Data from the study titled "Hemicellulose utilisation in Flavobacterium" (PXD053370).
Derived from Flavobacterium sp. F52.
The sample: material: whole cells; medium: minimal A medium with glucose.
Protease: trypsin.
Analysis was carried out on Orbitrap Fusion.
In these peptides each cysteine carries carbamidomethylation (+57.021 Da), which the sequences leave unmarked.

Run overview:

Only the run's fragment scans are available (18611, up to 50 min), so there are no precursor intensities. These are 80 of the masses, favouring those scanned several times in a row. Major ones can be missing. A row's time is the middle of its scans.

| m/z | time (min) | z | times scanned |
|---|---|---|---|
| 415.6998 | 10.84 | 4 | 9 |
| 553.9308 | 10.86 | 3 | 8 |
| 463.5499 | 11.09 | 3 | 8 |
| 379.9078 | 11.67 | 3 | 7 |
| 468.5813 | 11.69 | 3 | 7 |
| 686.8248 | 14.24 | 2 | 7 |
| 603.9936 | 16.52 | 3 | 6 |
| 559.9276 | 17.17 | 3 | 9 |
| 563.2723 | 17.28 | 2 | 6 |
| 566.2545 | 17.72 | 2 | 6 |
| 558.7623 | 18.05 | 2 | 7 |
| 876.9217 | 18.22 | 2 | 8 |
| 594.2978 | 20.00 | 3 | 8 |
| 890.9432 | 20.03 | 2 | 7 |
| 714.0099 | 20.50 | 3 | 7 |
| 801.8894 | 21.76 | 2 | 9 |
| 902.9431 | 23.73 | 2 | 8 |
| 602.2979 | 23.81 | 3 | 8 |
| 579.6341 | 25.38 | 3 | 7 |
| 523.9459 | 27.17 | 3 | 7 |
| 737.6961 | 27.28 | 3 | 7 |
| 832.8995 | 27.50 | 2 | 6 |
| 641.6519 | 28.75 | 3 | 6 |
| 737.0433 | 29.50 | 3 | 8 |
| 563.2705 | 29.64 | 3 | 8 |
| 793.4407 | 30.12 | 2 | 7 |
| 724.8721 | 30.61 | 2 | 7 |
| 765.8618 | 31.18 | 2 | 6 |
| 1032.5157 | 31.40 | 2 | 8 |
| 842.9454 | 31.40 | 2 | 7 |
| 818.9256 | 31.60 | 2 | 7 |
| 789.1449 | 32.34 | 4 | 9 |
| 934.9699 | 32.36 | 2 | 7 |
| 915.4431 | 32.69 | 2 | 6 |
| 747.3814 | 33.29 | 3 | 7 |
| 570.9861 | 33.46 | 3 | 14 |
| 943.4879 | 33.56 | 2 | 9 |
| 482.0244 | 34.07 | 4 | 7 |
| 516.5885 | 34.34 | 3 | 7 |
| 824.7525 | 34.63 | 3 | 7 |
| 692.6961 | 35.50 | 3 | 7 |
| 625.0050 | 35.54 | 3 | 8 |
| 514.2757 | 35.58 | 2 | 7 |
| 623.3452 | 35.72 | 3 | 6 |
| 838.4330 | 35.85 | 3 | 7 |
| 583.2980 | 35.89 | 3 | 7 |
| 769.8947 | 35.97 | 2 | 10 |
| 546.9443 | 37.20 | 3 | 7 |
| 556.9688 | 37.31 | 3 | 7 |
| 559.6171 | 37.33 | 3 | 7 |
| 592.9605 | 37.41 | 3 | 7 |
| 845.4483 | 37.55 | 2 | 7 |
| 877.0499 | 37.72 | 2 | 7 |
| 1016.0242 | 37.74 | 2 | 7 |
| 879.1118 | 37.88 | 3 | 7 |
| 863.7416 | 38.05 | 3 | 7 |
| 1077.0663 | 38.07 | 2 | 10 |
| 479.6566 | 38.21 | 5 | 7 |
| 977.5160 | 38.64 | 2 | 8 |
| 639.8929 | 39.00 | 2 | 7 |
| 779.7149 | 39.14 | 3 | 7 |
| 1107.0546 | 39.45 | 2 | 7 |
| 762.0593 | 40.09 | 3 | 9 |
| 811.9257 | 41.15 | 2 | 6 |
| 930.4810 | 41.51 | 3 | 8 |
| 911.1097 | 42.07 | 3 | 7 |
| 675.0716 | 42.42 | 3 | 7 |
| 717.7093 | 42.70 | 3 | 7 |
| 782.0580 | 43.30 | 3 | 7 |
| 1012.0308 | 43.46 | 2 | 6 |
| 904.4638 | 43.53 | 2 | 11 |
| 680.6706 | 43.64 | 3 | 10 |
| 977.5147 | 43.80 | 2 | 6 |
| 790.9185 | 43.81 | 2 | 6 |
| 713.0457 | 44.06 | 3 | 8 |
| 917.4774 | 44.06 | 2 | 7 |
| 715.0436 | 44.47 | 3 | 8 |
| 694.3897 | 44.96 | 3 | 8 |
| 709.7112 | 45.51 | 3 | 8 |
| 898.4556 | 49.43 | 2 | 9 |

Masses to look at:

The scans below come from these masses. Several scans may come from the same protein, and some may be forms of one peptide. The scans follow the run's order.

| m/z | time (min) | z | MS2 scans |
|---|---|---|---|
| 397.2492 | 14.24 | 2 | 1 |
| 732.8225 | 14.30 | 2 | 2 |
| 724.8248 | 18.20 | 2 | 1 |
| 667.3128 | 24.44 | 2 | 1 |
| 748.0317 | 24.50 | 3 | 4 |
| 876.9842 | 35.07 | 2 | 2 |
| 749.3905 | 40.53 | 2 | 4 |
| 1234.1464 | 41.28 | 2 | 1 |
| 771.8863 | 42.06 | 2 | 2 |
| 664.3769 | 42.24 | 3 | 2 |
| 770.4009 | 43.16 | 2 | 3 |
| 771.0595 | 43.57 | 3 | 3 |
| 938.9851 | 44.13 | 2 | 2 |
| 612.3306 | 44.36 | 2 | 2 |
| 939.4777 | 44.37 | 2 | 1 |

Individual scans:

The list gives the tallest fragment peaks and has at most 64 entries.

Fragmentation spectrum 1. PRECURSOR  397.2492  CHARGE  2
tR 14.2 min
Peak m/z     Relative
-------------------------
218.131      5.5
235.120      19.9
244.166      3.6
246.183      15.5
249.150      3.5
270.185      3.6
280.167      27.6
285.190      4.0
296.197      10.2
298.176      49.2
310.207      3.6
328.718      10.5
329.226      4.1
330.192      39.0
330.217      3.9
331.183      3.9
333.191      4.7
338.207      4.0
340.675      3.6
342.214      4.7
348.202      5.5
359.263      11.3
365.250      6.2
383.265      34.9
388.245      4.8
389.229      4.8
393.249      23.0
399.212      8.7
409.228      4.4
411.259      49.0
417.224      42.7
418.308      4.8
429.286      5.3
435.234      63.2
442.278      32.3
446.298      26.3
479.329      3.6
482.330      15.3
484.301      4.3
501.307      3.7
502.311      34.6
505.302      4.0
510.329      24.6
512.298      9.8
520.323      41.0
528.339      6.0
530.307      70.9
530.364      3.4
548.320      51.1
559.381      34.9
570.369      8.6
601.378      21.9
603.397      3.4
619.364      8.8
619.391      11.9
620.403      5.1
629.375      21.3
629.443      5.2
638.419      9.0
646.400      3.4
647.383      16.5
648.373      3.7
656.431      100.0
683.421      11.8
Best hit: HPISIVK
Probability correct: 0.85
Other candidates: HPISLVK 0.15
Marked peaks under the best match: [(235.120, "b2"), (246.183, "y2"), (280.167, "internal PIS-H2O"), (298.176, "internal PIS"), (328.718, "y6++"), (330.192, "b3-H2O"), (348.202, "b3"), (359.263, "y3"), (388.245, "parent-H2O++"), (411.259, "internal PISI"), (417.224, "b4-H2O"), (435.234, "b4"), (446.298, "y4"), (510.329, "internal PISIV"), (520.323, "a5"), (530.307, "b5-H2O"), (548.320, "b5"), (559.381, "y5"), (619.391, "a6"), (629.375, "b6-H2O"), (638.419, "y6-H2O"), (647.383, "b6"), (656.431, "y6")]

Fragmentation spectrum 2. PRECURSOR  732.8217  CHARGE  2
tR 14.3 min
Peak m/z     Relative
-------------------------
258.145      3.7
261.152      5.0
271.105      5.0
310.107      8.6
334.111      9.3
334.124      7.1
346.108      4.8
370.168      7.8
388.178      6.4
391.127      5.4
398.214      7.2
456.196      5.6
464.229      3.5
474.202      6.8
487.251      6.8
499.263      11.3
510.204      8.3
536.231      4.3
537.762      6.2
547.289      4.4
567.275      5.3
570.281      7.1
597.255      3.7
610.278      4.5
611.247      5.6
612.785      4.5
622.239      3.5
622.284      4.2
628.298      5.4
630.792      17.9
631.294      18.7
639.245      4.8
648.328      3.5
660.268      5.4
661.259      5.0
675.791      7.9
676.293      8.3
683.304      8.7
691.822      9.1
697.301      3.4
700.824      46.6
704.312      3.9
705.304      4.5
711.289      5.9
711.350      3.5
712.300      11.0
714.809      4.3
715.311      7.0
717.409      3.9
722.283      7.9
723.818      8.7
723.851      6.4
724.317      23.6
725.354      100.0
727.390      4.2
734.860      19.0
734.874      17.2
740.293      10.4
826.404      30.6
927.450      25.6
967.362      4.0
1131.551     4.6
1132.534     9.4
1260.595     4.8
Best hit: GM[+15.9949]EGFTTPETHNK
Probability correct: 0.99
Marked peaks: [(261.152, "y2"), (334.111, "b3"), (391.127, "b4"), (398.214, "y3"), (464.229, "y8++"), (499.263, "y4"), (537.762, "y9++"), (611.247, "a6"), (622.284, "y11-NH3++"), (628.298, "y5"), (630.792, "y11++"), (631.294, "y11++ M+1"), (639.245, "b6"), (676.293, "b7-CH4SO"), (700.824, "parent-CH4SO++"), (704.312, "y12++"), (712.300, "a7"), (722.283, "b7-H2O"), (723.818, "parent-H2O++"), (724.317, "parent-NH3++"), (725.354, "y6"), (740.293, "b7"), (826.404, "y7"), (927.450, "y8"), (1131.551, "y10"), (1260.595, "y11")]

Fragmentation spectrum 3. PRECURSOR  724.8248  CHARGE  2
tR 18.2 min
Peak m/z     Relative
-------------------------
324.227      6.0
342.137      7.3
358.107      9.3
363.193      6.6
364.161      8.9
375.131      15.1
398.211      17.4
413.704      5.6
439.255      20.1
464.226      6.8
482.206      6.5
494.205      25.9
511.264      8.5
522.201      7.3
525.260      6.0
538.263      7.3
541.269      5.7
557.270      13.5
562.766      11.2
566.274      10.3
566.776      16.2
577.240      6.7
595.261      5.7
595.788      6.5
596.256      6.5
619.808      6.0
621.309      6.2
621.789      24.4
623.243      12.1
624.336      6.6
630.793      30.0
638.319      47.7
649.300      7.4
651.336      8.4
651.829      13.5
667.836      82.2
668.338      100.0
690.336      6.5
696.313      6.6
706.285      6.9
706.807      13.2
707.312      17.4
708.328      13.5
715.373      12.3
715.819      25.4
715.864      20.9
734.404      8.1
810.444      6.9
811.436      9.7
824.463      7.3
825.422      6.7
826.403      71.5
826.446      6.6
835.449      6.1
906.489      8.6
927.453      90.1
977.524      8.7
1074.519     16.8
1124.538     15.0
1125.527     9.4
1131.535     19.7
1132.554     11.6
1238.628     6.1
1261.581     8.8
Against scan 2, the neutral mass is about 15.99 Da lighter. Shared peaks include scan 2's y3, y7, y8, y8++, y10 and y11++. Moved by the same mass, divided by the ion's charge: scan 2's b4 to 375.131, b6 to 623.243, y12++ to 696.313.
Best hit: GMEGFTTPETHNK
Probability correct: 0.99
Marked peaks: [(375.131, "b4"), (398.211, "y3"), (413.704, "y7++"), (464.226, "y8++"), (494.205, "a5"), (522.201, "b5"), (557.270, "y10-H2O++"), (566.274, "y10++"), (621.789, "y11-H2O++"), (623.243, "b6"), (630.793, "y11++"), (696.313, "y12++"), (706.285, "b7-H2O"), (708.328, "y6-NH3"), (715.819, "parent-H2O++"), (826.403, "y7"), (927.453, "y8"), (1074.519, "y9"), (1131.535, "y10")]
Probable second peptide in the scan: TQEIAATSSTVNVK [z=2] - y7 734.404, y8 835.449, y9 906.489, y10 977.524

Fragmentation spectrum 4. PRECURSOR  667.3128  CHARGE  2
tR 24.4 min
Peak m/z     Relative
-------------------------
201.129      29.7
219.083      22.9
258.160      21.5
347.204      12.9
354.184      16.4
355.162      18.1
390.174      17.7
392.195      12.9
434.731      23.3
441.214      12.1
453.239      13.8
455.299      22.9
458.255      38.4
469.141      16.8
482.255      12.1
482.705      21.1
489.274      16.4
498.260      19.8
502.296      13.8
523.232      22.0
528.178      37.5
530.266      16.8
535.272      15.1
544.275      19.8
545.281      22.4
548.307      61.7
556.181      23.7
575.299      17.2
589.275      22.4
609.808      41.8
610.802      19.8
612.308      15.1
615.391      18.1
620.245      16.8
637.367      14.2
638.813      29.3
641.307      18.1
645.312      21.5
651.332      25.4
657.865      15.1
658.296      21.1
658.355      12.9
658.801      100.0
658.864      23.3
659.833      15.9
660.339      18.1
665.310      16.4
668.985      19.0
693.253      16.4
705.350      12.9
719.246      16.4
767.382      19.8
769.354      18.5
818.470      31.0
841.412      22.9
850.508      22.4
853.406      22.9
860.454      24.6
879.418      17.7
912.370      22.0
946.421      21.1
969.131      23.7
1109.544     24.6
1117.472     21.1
Best hit: DMGDHYLLNGAK
Probability correct: 0.99
Marked peaks: [(219.083, "a2"), (458.255, "y8++"), (502.296, "y5"), (535.272, "y10-H2O++"), (544.275, "y10++"), (556.181, "b5"), (609.808, "y11++"), (615.391, "y6"), (658.296, "parent-H2O++"), (658.801, "parent-NH3++"), (719.246, "b6")]

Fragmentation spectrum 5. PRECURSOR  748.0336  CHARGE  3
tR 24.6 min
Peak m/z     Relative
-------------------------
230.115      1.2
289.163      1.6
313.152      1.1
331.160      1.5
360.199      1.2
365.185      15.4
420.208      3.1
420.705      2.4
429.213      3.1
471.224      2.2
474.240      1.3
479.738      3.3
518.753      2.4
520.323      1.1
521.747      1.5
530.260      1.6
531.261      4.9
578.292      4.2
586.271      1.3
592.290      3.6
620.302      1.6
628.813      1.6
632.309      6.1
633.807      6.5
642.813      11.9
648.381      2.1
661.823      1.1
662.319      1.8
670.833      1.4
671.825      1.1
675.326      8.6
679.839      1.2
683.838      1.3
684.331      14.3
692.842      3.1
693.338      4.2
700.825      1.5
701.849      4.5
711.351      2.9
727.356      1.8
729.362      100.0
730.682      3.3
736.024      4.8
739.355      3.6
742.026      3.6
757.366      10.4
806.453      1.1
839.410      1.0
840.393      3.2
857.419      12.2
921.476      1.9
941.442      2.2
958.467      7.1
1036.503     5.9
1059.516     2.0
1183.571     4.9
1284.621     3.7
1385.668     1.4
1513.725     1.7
Best hit: GLIVHQGTDDFTTQPTGNAGGR
Probability correct: 0.99
Marked peaks: [(289.163, "y3"), (313.152, "internal TTQ-H2O"), (331.160, "internal TTQ"), (360.199, "y4"), (365.185, "y8++"), (420.208, "y9-H2O++"), (420.705, "y9-NH3++"), (429.213, "y9++"), (471.224, "y10-NH3++"), (474.240, "y5"), (479.738, "y10++"), (518.753, "b10++"), (520.323, "b5"), (521.747, "y11-NH3++"), (530.260, "y11++"), (531.261, "y6"), (592.290, "b11++"), (632.309, "y7"), (633.807, "b12-H2O++"), (642.813, "b12++"), (648.381, "b6"), (684.331, "b13-H2O++"), (693.338, "b13++"), (711.351, "y8-H2O"), (729.362, "y8"), (742.026, "parent-H2O+++"), (757.366, "b14++"), (806.453, "b8"), (839.410, "y9-H2O"), (840.393, "y9-NH3"), (857.419, "y9"), (921.476, "b9"), (941.442, "y10-NH3"), (958.467, "y10"), (1036.503, "b10"), (1059.516, "y11"), (1183.571, "b11"), (1284.621, "b12"), (1385.668, "b13"), (1513.725, "b14")]

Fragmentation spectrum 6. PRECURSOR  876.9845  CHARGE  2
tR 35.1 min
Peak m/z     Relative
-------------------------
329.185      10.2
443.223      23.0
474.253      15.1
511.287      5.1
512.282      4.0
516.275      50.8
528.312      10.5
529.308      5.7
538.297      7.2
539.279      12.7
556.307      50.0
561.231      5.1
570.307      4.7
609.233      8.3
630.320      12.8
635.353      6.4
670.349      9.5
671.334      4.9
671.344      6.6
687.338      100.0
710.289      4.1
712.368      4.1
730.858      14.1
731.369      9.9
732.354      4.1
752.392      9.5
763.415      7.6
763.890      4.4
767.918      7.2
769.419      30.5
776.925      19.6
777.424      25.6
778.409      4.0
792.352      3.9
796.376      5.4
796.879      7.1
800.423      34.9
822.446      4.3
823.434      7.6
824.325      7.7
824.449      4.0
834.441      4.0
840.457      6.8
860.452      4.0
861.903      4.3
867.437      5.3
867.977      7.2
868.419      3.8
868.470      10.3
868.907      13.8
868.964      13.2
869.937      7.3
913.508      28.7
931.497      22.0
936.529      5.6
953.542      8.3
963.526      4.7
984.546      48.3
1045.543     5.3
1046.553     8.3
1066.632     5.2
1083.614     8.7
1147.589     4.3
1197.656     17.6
Best hit: SIQNINVALIGNPNTGK
Probability correct: 0.99
Marked peaks: [(329.185, "b3"), (443.223, "b4"), (516.275, "y5"), (528.312, "a5"), (538.297, "b5-H2O"), (539.279, "b5-NH3"), (556.307, "b5"), (630.320, "y6"), (670.349, "b6"), (687.338, "y7"), (752.392, "b7-NH3"), (767.918, "y15-H2O++"), (769.419, "b7"), (776.925, "y15++"), (777.424, "y15++ M+1"), (800.423, "y8"), (822.446, "b8-H2O"), (823.434, "b8-NH3"), (840.457, "b8"), (867.977, "parent-H2O++"), (868.470, "parent-NH3++"), (868.964, "parent-NH3++ M+1"), (913.508, "y9"), (953.542, "b9"), (984.546, "y10"), (1066.632, "b10"), (1083.614, "y11"), (1197.656, "y12")]

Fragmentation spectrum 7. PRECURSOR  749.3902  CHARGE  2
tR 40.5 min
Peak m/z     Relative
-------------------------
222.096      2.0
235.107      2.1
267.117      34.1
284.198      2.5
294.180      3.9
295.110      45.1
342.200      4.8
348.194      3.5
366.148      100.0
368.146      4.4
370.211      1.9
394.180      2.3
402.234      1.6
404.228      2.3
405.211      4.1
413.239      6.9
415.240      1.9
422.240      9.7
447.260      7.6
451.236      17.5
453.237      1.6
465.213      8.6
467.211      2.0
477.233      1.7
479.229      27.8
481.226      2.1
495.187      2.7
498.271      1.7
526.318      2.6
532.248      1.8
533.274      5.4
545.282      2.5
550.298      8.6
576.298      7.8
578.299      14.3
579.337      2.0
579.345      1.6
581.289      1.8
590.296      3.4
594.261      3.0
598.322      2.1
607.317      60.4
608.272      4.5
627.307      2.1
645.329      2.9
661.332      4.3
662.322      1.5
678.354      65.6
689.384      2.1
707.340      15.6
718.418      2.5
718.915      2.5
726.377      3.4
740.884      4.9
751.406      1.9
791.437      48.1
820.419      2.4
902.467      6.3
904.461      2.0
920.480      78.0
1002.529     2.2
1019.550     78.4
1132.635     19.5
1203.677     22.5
Best hit: MYAIVEIAGQQFK
Probability correct: 0.99
Marked peaks: [(235.107, "internal YA"), (267.117, "a2"), (284.198, "internal AIV"), (294.180, "y2"), (295.110, "b2"), (342.200, "internal IVE"), (366.148, "b3"), (404.228, "y3-H2O"), (405.211, "y3-NH3"), (413.239, "internal AIVE"), (422.240, "y3"), (447.260, "internal YAIV"), (451.236, "a4"), (479.229, "b4"), (533.274, "y4-NH3"), (550.298, "y4"), (578.299, "b5"), (590.296, "y5-NH3"), (607.317, "y5"), (661.332, "y6-NH3"), (678.354, "y6"), (707.340, "b6"), (791.437, "y7"), (820.419, "b7"), (902.467, "y8-H2O"), (920.480, "y8"), (1002.529, "y9-NH3"), (1019.550, "y9"), (1132.635, "y10"), (1203.677, "y11")]

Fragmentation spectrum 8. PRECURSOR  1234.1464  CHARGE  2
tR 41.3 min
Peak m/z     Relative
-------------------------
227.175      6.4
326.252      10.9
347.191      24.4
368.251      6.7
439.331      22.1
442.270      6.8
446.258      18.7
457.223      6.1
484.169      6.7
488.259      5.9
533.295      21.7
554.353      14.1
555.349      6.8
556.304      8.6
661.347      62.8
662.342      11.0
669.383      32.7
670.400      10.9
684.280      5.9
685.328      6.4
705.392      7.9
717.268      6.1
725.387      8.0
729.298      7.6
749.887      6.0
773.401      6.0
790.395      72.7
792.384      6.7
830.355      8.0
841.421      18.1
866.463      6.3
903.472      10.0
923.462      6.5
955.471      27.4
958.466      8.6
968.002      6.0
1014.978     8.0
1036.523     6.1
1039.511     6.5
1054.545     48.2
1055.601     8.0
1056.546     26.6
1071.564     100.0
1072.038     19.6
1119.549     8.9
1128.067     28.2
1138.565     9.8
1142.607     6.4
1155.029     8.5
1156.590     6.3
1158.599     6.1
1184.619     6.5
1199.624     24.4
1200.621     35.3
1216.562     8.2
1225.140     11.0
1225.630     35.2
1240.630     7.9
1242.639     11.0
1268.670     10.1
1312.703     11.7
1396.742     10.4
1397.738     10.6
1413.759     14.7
Best hit: VLLLDDN[+0.9840]GNVTLGAPAIEGASVEAK
Probability correct: 0.85
Other candidates: VLLLDDNGN[+0.9840]VTLGAPAIEGASVEAK 0.10
Marked peaks under the best match: [(227.175, "internal LL"), (347.191, "y3"), (439.331, "b4"), (446.258, "y4"), (533.295, "y5"), (554.353, "b5"), (661.347, "y7"), (669.383, "b6"), (790.395, "y8"), (841.421, "b8"), (903.472, "y9"), (955.471, "b9"), (1014.978, "y21++"), (1036.523, "b10-H2O"), (1054.545, "b10"), (1071.564, "y11"), (1119.549, "y23-NH3++"), (1128.067, "y23++"), (1138.565, "b11-NH3"), (1142.607, "y12"), (1184.619, "y24++"), (1199.624, "y13"), (1200.621, "y13 M+1"), (1225.140, "parent-H2O++"), (1225.630, "parent-NH3++"), (1268.670, "b12"), (1312.703, "y14"), (1396.742, "b14"), (1397.738, "b14 M+1"), (1413.759, "y15")]

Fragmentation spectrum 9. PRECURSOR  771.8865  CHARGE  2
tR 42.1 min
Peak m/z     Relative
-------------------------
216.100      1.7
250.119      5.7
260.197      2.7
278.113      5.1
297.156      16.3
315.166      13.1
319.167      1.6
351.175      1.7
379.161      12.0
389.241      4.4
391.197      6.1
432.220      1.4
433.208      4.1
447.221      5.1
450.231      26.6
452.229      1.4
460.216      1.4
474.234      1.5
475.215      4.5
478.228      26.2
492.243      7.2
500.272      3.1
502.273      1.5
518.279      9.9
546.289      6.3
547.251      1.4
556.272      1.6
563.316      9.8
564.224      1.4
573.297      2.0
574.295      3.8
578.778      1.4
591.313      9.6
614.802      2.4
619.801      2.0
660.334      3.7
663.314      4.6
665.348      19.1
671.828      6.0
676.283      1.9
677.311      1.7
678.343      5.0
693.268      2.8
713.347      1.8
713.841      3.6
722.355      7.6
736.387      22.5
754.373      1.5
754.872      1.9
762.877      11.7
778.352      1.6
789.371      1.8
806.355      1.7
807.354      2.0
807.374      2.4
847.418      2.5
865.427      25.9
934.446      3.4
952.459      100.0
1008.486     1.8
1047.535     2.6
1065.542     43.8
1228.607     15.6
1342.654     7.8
Best hit: VTNYLSEAFEELK
Probability correct: 0.99
Marked peaks: [(250.119, "internal NY-CO"), (260.197, "y2"), (278.113, "internal NY"), (297.156, "b3-H2O"), (315.166, "b3"), (379.161, "internal TNY"), (389.241, "y3"), (391.197, "internal NYL"), (450.231, "a4"), (460.216, "b4-H2O"), (478.228, "b4"), (492.243, "internal TNYL"), (500.272, "y4-H2O"), (518.279, "y4"), (563.316, "a5"), (573.297, "b5-H2O"), (591.313, "b5"), (614.802, "y10++"), (660.334, "b6-H2O"), (663.314, "y11-NH3++"), (665.348, "y5"), (671.828, "y11++"), (678.343, "b6"), (713.347, "y12-H2O++"), (713.841, "y12-NH3++"), (722.355, "y12++"), (736.387, "y6"), (762.877, "parent-H2O++"), (789.371, "b7-H2O"), (807.374, "b7"), (847.418, "y7-H2O"), (865.427, "y7"), (934.446, "y8-H2O"), (952.459, "y8"), (1047.535, "y9-H2O"), (1065.542, "y9"), (1228.607, "y10"), (1342.654, "y11")]

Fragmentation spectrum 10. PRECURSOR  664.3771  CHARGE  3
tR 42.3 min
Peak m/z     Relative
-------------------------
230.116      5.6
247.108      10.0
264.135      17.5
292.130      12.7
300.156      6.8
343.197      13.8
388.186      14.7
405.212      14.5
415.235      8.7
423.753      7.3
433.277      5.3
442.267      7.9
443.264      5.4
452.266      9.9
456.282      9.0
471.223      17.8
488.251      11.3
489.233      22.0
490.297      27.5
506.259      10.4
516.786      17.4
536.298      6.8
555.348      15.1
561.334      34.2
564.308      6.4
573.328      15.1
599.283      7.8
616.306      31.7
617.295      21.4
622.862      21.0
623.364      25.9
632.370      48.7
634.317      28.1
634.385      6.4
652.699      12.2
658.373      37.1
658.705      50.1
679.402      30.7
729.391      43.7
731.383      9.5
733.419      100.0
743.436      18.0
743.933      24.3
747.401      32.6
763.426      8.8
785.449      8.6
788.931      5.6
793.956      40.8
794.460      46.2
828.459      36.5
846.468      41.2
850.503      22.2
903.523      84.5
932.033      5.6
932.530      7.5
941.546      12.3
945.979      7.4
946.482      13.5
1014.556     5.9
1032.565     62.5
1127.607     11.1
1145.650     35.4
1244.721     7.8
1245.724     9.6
Best hit: QYLTQIVIEGITAAGGTKK
Probability correct: 0.99
Marked peaks: [(264.135, "a2"), (292.130, "b2"), (300.156, "internal IEG"), (343.197, "internal LTQ"), (388.186, "b3-NH3"), (405.212, "b3"), (423.753, "y9++"), (433.277, "y4"), (442.267, "internal TQIV"), (443.264, "y10-H2O++"), (452.266, "y10++"), (456.282, "internal LTQI"), (488.251, "b4-H2O"), (489.233, "b4-NH3"), (490.297, "y5"), (506.259, "b4"), (516.786, "y11++"), (561.334, "y6"), (573.328, "y12++"), (616.306, "b5-H2O"), (617.295, "b5-NH3"), (622.862, "y13++"), (623.364, "y13++ M+1"), (632.370, "y7"), (634.317, "b5"), (658.373, "parent-H2O+++"), (658.705, "parent-NH3+++"), (679.402, "y14++"), (729.391, "b6-H2O"), (733.419, "y8"), (743.436, "y15++"), (743.933, "y15++ M+1"), (747.401, "b6"), (785.449, "y16-NH3++"), (793.956, "y16++"), (794.460, "y16++ M+1"), (828.459, "b7-H2O"), (846.468, "b7"), (850.503, "y17++"), (903.523, "y10"), (932.033, "y18++"), (932.530, "y18++ M+1"), (941.546, "b8-H2O"), (1014.556, "y11-H2O"), (1032.565, "y11"), (1127.607, "b10-H2O"), (1145.650, "y12"), (1244.721, "y13"), (1245.724, "y13 M+1")]

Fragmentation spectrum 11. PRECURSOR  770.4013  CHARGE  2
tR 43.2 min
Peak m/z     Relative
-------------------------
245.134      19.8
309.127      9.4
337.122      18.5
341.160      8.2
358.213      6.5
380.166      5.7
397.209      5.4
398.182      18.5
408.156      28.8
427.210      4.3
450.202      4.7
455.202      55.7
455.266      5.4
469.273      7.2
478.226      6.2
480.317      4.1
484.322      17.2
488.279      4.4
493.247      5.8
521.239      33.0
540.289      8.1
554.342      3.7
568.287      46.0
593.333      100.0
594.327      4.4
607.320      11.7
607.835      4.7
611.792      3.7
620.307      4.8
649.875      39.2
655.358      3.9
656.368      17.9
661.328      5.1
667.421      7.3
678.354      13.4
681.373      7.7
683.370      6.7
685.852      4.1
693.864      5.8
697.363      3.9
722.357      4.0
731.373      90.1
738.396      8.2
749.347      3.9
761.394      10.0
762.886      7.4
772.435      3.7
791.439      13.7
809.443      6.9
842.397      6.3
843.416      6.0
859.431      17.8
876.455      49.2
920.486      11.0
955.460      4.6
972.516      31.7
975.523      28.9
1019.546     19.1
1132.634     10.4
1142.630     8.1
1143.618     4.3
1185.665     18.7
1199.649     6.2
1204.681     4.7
Relative to scan 7, the neutral mass is about 42.02 Da heavier. Recurring here: that scan's y5, y6, y7, y8, y9 and y10. Moved by the same mass: that scan's b4 to 521.239, b5 to 620.307, b6 to 749.347.
Best hit: [+42.0106]-MYAIVEIAGQQFK
Probability correct: 0.90
Marked peaks: [(309.127, "a2"), (337.122, "b2"), (380.166, "a3"), (408.156, "b3"), (493.247, "a4"), (521.239, "b4"), (593.333, "y11-H2O++"), (607.320, "y5"), (620.307, "b5"), (661.328, "y6-NH3"), (678.354, "y6"), (749.347, "b6"), (761.394, "parent-H2O++"), (791.439, "y7"), (920.486, "y8"), (1019.546, "y9"), (1132.634, "y10"), (1185.665, "y11-H2O")]

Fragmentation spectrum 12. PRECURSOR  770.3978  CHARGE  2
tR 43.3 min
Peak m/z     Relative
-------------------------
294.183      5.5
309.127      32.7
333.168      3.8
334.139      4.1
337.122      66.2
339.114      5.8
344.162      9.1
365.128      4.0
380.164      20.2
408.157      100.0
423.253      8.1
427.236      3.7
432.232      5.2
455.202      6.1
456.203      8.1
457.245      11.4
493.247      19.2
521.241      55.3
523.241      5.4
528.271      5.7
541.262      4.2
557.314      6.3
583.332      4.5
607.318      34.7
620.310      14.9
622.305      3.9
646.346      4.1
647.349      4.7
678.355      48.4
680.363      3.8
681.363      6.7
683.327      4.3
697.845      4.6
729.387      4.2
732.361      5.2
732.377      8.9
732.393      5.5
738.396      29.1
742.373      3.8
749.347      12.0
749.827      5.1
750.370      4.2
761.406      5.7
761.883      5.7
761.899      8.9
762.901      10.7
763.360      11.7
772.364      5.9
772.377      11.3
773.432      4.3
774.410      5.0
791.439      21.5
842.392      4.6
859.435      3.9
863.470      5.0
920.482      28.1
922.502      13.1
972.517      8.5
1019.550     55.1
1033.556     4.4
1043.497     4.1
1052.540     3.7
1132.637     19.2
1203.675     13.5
Same precursor as scan 11 and at about the same time. Recurring here: that scan's b5, b6, y5, y6, y7, y8, y9 and y10.
Best hit: [+42.0106]-MYAIVEIAGQQFK
Probability correct: 0.99
Marked peaks: [(294.183, "y2"), (309.127, "a2"), (337.122, "b2"), (380.164, "a3"), (408.157, "b3"), (493.247, "a4"), (521.241, "b4"), (607.318, "y5"), (620.310, "b5"), (678.355, "y6"), (749.347, "b6"), (761.883, "parent-NH3++"), (774.410, "y7-NH3"), (791.439, "y7"), (920.482, "y8"), (1019.550, "y9"), (1132.637, "y10"), (1203.675, "y11")]

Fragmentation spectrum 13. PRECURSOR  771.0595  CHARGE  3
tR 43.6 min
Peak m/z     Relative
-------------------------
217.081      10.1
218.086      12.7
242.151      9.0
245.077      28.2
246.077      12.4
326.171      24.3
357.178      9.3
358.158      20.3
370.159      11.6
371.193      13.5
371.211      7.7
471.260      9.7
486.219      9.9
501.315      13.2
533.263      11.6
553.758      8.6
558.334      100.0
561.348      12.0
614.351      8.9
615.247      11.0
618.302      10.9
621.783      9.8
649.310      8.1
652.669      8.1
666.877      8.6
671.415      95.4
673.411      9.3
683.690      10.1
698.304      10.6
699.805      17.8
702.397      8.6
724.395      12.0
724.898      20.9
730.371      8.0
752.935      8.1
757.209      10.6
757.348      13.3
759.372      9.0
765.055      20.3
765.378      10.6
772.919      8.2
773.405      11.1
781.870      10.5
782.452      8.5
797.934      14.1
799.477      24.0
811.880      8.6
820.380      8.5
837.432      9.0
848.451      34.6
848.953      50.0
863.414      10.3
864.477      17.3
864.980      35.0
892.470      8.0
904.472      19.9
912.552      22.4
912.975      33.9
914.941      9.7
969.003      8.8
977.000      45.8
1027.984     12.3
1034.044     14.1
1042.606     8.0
Best hit: DELQ[+0.9840]ETFDKYELKLGNVLR
Probability correct: 0.40
Other candidates: DELQETFDKYELKLGNVLR with an M+1 precursor 0.25; DELQETFDKYELKLGN[+0.9840]VLR 0.05
Marked peaks under the best match: [(217.081, "a2"), (245.077, "b2"), (358.158, "b3"), (501.315, "y4"), (558.334, "y5"), (671.415, "y6"), (765.055, "parent-H2O+++"), (765.378, "parent-NH3+++"), (811.880, "b13-H2O++"), (904.472, "y15-NH3++"), (969.003, "y16-NH3++"), (1034.044, "y17++")]

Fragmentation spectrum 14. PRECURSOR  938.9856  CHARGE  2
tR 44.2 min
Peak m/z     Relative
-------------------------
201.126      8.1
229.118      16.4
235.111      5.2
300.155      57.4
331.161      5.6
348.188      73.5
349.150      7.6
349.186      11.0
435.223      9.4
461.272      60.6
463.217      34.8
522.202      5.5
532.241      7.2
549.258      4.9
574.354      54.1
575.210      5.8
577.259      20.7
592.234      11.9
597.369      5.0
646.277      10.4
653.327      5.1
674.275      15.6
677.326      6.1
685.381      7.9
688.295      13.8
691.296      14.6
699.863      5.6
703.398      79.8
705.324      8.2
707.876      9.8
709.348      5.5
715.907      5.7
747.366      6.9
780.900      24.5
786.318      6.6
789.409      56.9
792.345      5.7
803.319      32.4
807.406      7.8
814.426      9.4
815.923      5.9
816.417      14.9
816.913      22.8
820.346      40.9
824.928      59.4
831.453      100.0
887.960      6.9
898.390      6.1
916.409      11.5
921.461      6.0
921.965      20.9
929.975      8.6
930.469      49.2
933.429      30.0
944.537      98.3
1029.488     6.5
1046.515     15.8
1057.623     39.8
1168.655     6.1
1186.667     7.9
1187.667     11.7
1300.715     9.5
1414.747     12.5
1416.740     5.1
Best hit: DIAYNNEILQELLNSK
Probability correct: 0.99
Marked peaks: [(201.126, "a2"), (229.118, "b2"), (300.155, "b3"), (331.161, "y3-NH3"), (348.188, "y3"), (349.150, "internal AYN"), (435.223, "a4"), (461.272, "y4"), (463.217, "b4"), (574.354, "y5"), (577.259, "b5"), (674.275, "b6-NH3"), (685.381, "y6-H2O"), (691.296, "b6"), (703.398, "y6"), (707.876, "y12++"), (780.900, "y13-NH3++"), (789.409, "y13++"), (792.345, "a7"), (803.319, "b7-NH3"), (814.426, "y7-NH3"), (815.923, "y14-H2O++"), (816.417, "y14-NH3++"), (816.913, "y14-NH3++ M+1"), (820.346, "b7"), (824.928, "y14++"), (831.453, "y7"), (916.409, "b8-NH3"), (929.975, "parent-H2O++"), (930.469, "parent-NH3++"), (933.429, "b8"), (944.537, "y8"), (1029.488, "b9-NH3"), (1046.515, "b9"), (1057.623, "y9"), (1168.655, "y10-H2O"), (1186.667, "y10"), (1300.715, "y11"), (1414.747, "y12")]

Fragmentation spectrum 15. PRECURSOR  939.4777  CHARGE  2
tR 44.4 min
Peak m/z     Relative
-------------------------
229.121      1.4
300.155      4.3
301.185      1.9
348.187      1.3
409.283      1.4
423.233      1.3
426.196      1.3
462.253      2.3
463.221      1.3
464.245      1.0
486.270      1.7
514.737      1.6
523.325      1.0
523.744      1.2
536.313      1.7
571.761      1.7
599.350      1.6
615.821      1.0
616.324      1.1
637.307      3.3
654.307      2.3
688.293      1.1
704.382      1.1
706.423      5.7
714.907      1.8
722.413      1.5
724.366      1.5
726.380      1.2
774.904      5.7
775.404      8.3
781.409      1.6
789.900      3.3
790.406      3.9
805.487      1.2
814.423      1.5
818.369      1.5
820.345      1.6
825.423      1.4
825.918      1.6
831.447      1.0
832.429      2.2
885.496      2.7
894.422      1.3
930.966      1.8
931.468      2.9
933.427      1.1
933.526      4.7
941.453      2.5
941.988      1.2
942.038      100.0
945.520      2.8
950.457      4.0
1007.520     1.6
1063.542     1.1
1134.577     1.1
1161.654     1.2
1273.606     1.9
Best hit: DIAYNNEILQELLN[+0.9840]SK
Probability correct: 0.40
Marked peaks: [(229.121, "b2"), (300.155, "b3"), (462.253, "y4"), (463.221, "b4"), (704.382, "y6"), (789.900, "y13++"), (790.406, "y13++ M+1"), (814.423, "y7-H2O"), (820.345, "b7"), (825.423, "y14++"), (825.918, "y14++ M+1"), (832.429, "y7"), (930.966, "parent-NH3++"), (931.468, "parent-NH3++ M+1"), (933.427, "b8"), (945.520, "y8")]

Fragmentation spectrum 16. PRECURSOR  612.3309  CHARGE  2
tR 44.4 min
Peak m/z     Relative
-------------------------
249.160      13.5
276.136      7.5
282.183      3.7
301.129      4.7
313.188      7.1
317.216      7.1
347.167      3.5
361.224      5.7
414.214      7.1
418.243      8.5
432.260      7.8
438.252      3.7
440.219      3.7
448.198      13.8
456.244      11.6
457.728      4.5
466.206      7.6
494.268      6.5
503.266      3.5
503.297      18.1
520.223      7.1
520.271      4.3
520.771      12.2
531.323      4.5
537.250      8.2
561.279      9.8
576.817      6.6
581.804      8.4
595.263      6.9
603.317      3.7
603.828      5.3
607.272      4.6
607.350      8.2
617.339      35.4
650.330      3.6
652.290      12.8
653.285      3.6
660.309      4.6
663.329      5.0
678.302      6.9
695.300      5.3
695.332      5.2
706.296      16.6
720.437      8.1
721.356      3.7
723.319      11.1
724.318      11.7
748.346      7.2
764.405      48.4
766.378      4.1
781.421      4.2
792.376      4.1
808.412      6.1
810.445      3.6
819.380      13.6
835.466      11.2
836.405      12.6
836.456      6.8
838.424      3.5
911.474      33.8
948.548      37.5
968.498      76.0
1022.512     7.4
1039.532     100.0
Best hit: ALAGFFNWLKG
Probability correct: 0.99
Marked peaks: [(276.136, "internal AGF"), (301.129, "internal NW"), (313.188, "b4"), (317.216, "y3"), (414.214, "internal NWL"), (448.198, "internal FNW"), (456.244, "y7++"), (466.206, "internal GFFN"), (503.297, "y4"), (520.271, "y9++"), (561.279, "internal FNWL"), (576.817, "y10++"), (595.263, "internal FFNW"), (603.317, "parent-H2O++"), (617.339, "y5"), (721.356, "b7"), (764.405, "y6"), (911.474, "y7"), (968.498, "y8"), (1022.512, "y9-NH3"), (1039.532, "y9")]
Probable second peptide in the scan: YILDIIFATR [z=2] - y4 494.268, y6 720.437, y7 835.466, y8 948.548

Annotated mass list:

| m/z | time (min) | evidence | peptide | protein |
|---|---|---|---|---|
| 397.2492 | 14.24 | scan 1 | HPISIVK | pheS |
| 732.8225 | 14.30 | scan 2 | GM[+15.9949]EGFTTPETHNK | glutaryl-CoA dehydrogenase (ETF) (A0A444W2W1) |
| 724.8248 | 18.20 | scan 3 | GMEGFTTPETHNK | glutaryl-CoA dehydrogenase (ETF) (A0A444W2W1) |
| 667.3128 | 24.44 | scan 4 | DMGDHYLLNGAK | glutaryl-CoA dehydrogenase (ETF) (A0A444W2W1) |
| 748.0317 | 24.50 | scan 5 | GLIVHQGTDDFTTQPTGNAGGR | - |
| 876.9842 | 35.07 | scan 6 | SIQNINVALIGNPNTGK | - |
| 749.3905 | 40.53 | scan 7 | MYAIVEIAGQQFK | rplU |
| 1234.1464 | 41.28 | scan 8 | VLLLDDN[+0.9840]GNVTLGAPAIEGASVEAK (site uncertain) | rplU |
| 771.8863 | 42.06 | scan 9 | VTNYLSEAFEELK | secE |
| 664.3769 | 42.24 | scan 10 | QYLTQIVIEGITAAGGTKK | rplU |
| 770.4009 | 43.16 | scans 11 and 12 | [+42.0106]-MYAIVEIAGQQFK | rplU |
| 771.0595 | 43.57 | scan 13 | DELQ[+0.9840]ETFDKYELKLGNVLR (only a guess) | - |
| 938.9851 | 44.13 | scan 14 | DIAYNNEILQELLNSK | - |
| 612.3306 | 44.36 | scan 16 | ALAGFFNWLKG | secE |
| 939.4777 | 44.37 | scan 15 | DIAYNNEILQELLN[+0.9840]SK (only a guess) | - |

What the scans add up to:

- Scans 2, 3 and 4: 2 peptides of glutaryl-CoA dehydrogenase (ETF) (NU08_0870, A0A444W2W1, Flavobacterium anhuiense). These scans cover residues 156-167 and 198-210 of its 392 residues.
- Scans 7, 8, 10, 11 and 12: 3 peptides of Large ribosomal subunit protein bL21 (rplU, A0A1G5ART7, Flavobacterium anhuiense). These scans cover residues 1-13, 38-62 and 91-109 of its 147 residues.
- Scans 9 and 16: 2 peptides of Protein translocase subunit SecE (secE, A0A1G5K800, Flavobacterium anhuiense). These scans cover residues 4-16 and 55-65 of its 65 residues.